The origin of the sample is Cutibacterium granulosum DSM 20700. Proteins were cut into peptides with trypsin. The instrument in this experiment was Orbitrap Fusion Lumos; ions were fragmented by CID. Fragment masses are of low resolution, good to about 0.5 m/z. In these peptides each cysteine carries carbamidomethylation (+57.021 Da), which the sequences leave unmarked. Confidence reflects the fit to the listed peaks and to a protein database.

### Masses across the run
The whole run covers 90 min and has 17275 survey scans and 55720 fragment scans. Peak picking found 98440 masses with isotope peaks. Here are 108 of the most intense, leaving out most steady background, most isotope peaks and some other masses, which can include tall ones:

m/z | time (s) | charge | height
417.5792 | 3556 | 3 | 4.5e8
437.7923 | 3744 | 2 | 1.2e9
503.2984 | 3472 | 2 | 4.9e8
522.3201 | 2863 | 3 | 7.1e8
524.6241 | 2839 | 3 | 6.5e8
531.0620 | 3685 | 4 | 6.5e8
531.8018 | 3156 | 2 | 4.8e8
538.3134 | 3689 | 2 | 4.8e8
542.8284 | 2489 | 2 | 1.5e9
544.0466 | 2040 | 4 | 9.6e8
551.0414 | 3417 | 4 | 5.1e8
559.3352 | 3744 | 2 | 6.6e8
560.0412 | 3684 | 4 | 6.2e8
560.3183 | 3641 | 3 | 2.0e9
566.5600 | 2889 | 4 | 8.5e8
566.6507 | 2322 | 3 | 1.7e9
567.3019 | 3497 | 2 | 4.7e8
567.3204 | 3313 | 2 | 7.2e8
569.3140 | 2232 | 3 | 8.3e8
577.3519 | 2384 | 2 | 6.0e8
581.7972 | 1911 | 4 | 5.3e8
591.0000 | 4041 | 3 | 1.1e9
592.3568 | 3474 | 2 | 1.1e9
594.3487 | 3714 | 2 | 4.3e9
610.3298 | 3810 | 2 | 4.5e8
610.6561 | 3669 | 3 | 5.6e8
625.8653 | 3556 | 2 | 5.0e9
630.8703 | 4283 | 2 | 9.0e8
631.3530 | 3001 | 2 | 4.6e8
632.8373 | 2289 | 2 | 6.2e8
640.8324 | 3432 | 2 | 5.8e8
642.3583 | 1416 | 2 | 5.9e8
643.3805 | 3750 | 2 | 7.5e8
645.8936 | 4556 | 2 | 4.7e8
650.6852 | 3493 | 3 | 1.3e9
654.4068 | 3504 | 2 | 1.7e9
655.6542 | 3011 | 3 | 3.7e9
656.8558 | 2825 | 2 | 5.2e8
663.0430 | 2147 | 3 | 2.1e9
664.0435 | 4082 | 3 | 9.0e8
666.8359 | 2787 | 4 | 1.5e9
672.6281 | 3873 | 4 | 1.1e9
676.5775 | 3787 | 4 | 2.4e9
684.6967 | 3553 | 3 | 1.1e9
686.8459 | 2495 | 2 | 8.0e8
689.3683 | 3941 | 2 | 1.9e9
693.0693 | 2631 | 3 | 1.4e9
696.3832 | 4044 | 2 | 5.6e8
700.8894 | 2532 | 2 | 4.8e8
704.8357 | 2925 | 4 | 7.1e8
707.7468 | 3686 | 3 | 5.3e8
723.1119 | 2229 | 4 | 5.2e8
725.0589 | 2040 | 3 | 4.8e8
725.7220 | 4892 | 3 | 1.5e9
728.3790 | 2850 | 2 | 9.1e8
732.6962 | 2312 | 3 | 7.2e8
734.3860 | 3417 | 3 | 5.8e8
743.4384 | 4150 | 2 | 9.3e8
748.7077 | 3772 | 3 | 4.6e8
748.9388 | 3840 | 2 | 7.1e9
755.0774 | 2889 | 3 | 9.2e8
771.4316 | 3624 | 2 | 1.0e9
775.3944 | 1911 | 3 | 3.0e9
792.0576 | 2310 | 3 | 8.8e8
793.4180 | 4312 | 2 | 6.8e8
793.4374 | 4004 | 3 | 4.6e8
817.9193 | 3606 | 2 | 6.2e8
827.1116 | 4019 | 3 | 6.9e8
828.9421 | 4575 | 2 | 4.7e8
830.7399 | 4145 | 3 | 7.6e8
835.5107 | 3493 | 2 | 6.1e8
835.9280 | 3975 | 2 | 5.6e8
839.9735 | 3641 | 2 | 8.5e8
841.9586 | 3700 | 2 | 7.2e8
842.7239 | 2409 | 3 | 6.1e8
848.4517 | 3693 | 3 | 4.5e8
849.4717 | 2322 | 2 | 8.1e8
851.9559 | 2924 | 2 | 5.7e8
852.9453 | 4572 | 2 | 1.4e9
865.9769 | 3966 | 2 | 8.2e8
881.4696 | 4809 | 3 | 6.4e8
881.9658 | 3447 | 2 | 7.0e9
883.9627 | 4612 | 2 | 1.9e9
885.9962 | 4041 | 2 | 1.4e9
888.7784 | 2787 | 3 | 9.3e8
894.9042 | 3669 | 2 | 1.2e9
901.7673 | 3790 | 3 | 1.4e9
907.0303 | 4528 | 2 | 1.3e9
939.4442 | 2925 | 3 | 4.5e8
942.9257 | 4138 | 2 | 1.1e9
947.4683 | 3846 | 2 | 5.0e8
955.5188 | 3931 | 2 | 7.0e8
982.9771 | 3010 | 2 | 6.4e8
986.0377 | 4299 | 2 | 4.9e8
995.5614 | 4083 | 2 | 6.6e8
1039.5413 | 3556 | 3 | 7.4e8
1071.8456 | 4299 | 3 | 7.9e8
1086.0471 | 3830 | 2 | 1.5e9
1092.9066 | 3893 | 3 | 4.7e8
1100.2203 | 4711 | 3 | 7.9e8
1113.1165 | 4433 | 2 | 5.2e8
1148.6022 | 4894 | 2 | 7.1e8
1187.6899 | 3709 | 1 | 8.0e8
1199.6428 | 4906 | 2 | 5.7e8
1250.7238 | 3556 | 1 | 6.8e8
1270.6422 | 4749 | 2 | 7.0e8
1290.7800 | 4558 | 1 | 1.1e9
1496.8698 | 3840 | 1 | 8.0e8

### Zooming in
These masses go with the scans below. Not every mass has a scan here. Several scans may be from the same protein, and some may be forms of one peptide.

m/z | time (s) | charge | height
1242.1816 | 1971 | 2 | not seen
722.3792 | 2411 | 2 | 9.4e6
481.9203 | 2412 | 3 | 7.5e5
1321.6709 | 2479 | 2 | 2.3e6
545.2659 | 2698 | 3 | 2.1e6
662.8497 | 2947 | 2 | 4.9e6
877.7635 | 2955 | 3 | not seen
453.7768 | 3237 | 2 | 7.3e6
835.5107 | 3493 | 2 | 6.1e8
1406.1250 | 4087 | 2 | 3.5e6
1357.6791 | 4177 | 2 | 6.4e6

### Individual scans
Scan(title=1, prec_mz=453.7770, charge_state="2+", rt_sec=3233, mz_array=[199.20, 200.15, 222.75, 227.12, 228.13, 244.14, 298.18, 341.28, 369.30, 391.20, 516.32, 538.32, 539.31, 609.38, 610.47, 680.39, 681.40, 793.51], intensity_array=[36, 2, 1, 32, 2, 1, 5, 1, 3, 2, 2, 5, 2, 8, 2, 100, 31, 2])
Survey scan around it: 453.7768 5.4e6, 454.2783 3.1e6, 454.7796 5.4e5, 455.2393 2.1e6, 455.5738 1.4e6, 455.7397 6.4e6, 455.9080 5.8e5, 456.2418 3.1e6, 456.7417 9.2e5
Best candidate: LIAAFFPK (99%)
What each peak is:
  244.14 y2 +PK
  391.20 y3 +F
  538.32 y4 +F
  609.38 y5 +A
  680.39 y6 +A
  227.12 b2 +LI
  298.18 b3 +A
  369.30 b4 +A
  516.32 b5 +F
  199.20 a2
  539.31 y4+i
  610.47 y5+i
  681.40 y6+i

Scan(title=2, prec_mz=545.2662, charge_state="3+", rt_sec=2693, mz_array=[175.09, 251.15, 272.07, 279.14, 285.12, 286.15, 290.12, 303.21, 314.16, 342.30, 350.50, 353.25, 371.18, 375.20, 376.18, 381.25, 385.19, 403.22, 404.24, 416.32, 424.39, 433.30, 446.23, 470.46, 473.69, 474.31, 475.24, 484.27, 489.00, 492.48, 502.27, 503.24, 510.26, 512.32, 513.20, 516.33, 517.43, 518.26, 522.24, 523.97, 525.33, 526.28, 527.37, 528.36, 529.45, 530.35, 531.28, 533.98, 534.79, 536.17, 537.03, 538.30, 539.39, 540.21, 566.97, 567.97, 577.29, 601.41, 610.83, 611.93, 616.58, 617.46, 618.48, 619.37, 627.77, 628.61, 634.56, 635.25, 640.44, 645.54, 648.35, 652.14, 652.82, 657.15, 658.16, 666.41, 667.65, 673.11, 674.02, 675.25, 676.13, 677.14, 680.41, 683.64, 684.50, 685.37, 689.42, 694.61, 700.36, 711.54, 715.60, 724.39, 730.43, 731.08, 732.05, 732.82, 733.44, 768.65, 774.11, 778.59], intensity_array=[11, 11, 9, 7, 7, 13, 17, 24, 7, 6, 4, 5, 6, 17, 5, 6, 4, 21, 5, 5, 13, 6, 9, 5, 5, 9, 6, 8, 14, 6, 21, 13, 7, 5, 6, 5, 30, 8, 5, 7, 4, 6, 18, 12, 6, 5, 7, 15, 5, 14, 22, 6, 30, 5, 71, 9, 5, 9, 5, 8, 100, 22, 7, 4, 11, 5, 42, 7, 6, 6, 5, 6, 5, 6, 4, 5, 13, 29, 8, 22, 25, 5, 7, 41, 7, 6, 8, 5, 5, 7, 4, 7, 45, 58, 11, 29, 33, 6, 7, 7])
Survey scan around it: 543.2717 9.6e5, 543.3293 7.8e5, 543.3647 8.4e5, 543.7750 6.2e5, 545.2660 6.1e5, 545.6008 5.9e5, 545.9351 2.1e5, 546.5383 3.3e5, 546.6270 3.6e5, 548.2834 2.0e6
Best candidate: SSDIVVSVFN(+0.98)GSHER (95%)
What each peak is:
  700.36 y6
  424.39 y7^2 +F
  517.43 y9^2 +SV
  566.97 y10^2 +V
  616.58 y11^2 +V
  673.11 y12^2 +I
  290.12 b3 +SSD
  403.22 b4 +I
  502.27 b5 +V
  601.41 b6 +V
  286.15 y2-18
  272.07 b3-18
  175.09 y1 or b2
  730.43 y13^2 or b14^2
  539.39 precursor-18^3
  404.24 b4+i

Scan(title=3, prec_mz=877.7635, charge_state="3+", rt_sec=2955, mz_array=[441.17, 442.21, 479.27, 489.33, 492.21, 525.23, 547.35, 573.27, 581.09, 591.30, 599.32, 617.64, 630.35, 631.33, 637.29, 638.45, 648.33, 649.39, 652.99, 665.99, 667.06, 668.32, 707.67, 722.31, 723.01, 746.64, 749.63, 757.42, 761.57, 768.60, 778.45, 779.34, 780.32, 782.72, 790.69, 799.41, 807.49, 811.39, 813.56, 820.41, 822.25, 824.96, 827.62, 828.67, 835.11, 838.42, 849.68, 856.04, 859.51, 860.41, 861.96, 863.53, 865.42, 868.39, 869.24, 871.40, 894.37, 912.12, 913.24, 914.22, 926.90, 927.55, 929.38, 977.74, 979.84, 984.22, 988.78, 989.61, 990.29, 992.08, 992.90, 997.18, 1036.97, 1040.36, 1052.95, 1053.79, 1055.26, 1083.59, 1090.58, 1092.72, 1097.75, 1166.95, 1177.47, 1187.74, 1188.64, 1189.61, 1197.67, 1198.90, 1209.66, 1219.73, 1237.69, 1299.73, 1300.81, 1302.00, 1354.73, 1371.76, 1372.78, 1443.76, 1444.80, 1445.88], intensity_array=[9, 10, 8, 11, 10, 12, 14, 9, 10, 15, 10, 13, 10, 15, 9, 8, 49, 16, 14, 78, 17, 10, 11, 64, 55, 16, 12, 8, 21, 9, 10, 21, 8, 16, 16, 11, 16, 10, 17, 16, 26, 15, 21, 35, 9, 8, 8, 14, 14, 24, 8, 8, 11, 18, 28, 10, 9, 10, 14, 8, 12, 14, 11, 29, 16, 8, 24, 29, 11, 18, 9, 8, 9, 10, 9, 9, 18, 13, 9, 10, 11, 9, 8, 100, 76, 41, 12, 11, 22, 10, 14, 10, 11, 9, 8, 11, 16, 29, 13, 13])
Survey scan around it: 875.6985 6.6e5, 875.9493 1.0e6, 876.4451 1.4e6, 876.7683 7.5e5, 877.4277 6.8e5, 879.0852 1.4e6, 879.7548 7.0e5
Best candidate: unknown

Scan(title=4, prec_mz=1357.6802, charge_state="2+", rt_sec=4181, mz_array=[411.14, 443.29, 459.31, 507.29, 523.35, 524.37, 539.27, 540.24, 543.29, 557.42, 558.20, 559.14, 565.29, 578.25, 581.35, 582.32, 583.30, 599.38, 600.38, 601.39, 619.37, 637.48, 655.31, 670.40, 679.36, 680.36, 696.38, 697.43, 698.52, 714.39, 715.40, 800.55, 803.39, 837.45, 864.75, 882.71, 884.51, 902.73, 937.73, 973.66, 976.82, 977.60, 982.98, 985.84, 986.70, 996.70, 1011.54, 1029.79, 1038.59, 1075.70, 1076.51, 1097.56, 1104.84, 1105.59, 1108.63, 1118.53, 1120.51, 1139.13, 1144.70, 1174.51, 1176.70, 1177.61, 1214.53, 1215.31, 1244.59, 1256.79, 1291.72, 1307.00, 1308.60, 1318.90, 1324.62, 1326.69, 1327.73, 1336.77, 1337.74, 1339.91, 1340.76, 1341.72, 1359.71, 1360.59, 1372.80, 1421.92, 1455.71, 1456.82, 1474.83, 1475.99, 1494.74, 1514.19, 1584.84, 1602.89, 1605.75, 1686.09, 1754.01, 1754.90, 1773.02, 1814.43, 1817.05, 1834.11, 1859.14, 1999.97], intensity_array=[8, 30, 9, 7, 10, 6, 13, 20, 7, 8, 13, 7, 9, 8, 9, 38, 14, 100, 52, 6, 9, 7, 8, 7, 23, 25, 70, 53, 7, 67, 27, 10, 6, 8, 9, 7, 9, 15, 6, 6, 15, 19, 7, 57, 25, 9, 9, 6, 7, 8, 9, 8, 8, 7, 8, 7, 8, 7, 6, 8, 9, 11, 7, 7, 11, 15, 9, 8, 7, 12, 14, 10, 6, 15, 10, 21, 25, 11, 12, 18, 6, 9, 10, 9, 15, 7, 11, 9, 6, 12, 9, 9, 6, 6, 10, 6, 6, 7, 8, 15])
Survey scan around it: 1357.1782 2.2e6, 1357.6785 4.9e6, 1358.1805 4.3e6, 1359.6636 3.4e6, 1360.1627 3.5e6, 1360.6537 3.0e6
Best candidate: no reliable match

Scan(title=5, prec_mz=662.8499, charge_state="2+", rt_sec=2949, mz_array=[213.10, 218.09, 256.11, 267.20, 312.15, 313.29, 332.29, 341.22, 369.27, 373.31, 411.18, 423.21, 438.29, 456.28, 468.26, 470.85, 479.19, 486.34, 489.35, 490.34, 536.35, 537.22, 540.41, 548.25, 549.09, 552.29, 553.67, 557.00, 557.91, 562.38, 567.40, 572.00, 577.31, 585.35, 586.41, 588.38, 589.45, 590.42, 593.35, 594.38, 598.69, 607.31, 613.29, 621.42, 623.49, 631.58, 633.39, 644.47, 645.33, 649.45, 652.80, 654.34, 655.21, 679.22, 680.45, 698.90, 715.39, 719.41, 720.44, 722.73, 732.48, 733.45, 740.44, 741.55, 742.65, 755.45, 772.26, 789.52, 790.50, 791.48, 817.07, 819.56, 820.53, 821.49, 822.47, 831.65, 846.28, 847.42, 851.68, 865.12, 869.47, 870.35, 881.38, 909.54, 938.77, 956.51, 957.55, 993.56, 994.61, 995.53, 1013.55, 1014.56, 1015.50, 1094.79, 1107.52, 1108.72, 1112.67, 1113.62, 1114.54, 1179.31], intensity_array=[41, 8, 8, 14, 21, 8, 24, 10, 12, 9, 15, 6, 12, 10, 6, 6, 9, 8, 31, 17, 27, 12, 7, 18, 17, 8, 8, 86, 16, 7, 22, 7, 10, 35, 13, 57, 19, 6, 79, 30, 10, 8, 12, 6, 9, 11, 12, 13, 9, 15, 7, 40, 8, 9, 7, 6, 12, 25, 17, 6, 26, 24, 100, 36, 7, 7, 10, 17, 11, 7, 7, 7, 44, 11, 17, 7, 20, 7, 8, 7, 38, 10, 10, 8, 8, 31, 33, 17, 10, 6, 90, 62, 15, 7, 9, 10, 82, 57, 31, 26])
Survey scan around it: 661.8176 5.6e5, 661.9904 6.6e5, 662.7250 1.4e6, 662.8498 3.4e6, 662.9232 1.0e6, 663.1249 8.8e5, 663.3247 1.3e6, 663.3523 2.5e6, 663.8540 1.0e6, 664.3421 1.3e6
Best candidate: VLVGSEFGGFNAK (99%)
What each peak is:
  218.09 y2 +AK
  332.29 y3 +N
  536.35 y5 +GF
  593.35 y6 +G
  740.44 y7 +F
  869.47 y8 +E
  956.51 y9 +S
  1013.55 y10 +G
  1112.67 y11 +V
  557.00 y11^2
  213.10 b2 +VL
  312.15 b3 +V
  369.27 b4 +G
  456.28 b5 +S
  585.35 b6 +E
  732.48 b7 +F
  789.52 b8 +G
  993.56 b10 +GF
  1107.52 b11 +N
  438.29 b5-18
  567.40 b6-18
  341.22 a4
  479.19 y4 or y9^2
  537.22 y5+i
  586.41 b6+i
  594.38 y6+i
  741.55 y7+i
  790.50 b8+i
  870.35 y8+i
  994.61 b10+i
  1014.56 y10+i
  1113.62 y11+i

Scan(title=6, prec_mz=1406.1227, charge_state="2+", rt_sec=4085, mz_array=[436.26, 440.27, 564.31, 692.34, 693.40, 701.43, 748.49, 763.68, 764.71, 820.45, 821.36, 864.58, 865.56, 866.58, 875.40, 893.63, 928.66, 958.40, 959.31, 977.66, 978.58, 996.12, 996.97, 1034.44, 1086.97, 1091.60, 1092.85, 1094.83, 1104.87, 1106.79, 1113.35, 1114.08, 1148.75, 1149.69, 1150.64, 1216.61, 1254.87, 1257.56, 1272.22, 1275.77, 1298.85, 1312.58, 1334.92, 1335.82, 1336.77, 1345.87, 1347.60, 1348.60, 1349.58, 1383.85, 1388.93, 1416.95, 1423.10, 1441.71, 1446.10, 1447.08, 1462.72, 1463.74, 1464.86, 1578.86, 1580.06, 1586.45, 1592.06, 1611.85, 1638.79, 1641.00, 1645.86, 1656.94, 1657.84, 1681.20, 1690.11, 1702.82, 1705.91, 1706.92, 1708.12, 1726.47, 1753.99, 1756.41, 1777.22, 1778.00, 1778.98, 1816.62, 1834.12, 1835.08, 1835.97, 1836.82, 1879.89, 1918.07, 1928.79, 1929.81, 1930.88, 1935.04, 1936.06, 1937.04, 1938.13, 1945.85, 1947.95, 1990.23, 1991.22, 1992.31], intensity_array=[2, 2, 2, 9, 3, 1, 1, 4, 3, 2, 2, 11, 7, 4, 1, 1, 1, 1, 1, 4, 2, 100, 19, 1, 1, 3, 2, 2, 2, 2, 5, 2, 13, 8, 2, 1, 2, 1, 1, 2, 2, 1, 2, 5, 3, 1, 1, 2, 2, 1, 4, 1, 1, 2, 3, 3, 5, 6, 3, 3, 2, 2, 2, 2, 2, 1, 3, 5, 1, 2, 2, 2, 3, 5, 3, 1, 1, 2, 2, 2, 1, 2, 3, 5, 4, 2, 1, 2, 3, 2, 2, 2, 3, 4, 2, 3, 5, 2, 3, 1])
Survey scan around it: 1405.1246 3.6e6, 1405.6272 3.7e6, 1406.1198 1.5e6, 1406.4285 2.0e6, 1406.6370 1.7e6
Best candidate: not identified

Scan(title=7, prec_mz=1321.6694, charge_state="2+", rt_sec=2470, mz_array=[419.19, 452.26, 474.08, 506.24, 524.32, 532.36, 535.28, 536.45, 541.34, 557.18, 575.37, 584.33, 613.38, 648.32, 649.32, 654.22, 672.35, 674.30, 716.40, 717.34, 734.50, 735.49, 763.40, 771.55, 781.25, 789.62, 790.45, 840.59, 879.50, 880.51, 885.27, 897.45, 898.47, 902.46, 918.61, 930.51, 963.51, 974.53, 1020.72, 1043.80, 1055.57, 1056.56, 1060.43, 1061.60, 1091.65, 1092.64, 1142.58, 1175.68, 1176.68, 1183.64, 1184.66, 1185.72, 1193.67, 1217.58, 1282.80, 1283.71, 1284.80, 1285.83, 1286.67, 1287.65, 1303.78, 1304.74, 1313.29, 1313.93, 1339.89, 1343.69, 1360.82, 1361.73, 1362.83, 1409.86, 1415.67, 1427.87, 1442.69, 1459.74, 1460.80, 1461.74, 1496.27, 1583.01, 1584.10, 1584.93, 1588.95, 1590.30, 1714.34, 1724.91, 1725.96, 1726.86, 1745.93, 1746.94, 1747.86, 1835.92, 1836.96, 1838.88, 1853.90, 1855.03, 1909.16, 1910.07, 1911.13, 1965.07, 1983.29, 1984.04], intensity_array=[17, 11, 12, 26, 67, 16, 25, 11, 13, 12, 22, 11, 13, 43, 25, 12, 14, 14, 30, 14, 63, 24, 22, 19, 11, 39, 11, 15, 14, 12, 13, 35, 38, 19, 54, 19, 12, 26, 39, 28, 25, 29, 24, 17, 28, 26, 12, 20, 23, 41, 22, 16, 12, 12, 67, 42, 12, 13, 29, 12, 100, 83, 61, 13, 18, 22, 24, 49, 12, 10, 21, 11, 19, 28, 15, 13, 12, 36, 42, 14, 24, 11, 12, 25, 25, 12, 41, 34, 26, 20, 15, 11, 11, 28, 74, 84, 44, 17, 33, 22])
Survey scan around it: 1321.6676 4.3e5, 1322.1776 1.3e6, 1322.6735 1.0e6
Best candidate: unknown

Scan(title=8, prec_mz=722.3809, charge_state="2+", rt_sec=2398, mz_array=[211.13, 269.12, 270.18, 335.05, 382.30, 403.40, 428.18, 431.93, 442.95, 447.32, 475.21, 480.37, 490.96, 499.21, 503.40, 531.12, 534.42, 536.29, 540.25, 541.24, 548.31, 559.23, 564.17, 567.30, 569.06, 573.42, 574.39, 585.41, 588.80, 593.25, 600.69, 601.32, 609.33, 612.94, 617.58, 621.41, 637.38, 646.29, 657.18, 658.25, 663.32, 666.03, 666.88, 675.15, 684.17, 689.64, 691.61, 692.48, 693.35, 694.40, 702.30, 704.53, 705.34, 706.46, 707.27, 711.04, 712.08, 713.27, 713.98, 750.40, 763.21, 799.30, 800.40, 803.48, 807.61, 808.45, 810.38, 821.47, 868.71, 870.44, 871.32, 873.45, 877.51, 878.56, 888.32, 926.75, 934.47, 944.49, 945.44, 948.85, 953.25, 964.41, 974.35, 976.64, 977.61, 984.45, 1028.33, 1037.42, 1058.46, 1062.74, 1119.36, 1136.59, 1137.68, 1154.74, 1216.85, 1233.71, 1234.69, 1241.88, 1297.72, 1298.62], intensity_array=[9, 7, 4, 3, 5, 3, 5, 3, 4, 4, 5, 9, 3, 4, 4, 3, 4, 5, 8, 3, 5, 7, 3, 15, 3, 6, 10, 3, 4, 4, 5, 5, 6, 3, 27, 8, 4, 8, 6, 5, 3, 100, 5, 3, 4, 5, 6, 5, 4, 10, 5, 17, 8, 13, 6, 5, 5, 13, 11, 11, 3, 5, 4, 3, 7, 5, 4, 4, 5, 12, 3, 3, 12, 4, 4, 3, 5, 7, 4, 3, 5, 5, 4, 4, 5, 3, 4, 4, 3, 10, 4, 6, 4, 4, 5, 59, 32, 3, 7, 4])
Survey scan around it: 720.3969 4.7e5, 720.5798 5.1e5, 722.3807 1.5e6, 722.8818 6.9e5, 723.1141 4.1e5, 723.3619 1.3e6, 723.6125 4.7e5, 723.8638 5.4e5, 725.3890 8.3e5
Best candidate: IPPCVSTDVGGTLK (99%)
What each peak is:
  574.39 y6
  877.51 y9 +STD
  976.64 y10 +V
  1136.59 y11 +C
  1233.71 y12 +P
  617.58 y12^2
  666.03 y13^2 +P
  211.13 b2 +IP
  567.30 b5 +PCV
  870.44 b8 +STD
  1297.72 b13
  713.27 precursor-18^2
  871.32 b8+i
  878.56 y9+i
  1137.68 y11+i
  1234.69 y12+i
  1298.62 b13+i

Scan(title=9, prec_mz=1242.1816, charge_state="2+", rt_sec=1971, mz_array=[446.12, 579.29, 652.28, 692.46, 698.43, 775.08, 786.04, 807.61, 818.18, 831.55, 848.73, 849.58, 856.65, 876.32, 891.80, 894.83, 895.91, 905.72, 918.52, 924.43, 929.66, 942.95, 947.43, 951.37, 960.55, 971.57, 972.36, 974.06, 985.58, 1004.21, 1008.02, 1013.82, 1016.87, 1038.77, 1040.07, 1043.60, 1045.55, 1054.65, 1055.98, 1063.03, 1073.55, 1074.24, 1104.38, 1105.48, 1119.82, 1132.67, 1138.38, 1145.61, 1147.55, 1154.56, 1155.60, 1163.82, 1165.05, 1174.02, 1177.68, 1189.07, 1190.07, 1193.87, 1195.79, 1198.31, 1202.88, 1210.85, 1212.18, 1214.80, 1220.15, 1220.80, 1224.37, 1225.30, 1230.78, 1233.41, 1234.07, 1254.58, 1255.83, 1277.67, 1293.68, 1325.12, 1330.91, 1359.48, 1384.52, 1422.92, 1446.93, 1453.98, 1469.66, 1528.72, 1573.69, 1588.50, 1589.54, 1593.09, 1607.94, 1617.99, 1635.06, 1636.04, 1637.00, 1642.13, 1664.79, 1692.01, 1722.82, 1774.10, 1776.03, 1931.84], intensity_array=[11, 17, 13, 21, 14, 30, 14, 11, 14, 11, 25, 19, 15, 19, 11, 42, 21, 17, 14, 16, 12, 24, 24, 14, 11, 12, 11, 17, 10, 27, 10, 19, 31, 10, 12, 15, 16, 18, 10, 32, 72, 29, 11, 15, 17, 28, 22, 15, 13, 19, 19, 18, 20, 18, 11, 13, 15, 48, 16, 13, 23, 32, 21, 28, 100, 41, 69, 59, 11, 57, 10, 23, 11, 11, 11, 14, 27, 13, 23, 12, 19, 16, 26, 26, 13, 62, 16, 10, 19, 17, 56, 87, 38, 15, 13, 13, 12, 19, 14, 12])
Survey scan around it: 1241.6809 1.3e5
Best candidate: not identified

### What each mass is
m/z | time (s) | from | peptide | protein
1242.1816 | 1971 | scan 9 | unknown | -
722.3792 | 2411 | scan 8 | IPPCVSTDVGGTLK | LytR/CpsA/Psr regulator C-terminal domain-containing protein (A0A9X5R0N4)
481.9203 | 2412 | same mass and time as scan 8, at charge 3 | IPPCVSTDVGGTLK | LytR/CpsA/Psr regulator C-terminal domain-containing protein (A0A9X5R0N4)
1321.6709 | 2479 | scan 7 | unknown | -
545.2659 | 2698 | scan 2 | SSDIVVSVFN(+0.98)GSHER | LytR/CpsA/Psr regulator C-terminal domain-containing protein (A0A9X5R0N4)
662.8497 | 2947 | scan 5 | VLVGSEFGGFNAK | LytR/CpsA/Psr regulator C-terminal domain-containing protein (A0A9X5R0N4)
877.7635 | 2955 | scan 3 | unknown | -
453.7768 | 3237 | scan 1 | LIAAFFPK | LytR/CpsA/Psr regulator C-terminal domain-containing protein (A0A9X5R0N4)
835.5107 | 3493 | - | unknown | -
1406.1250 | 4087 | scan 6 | unknown | -
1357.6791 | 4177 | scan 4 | unknown | -

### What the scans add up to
- Scans 1, 2, 5 and 8: 4 peptides of LytR/CpsA/Psr regulator C-terminal domain-containing protein (L860_08925, A0A9X5R0N4). These scans cover residues 45-73, 117-124 and 140-152 of its 182 residues.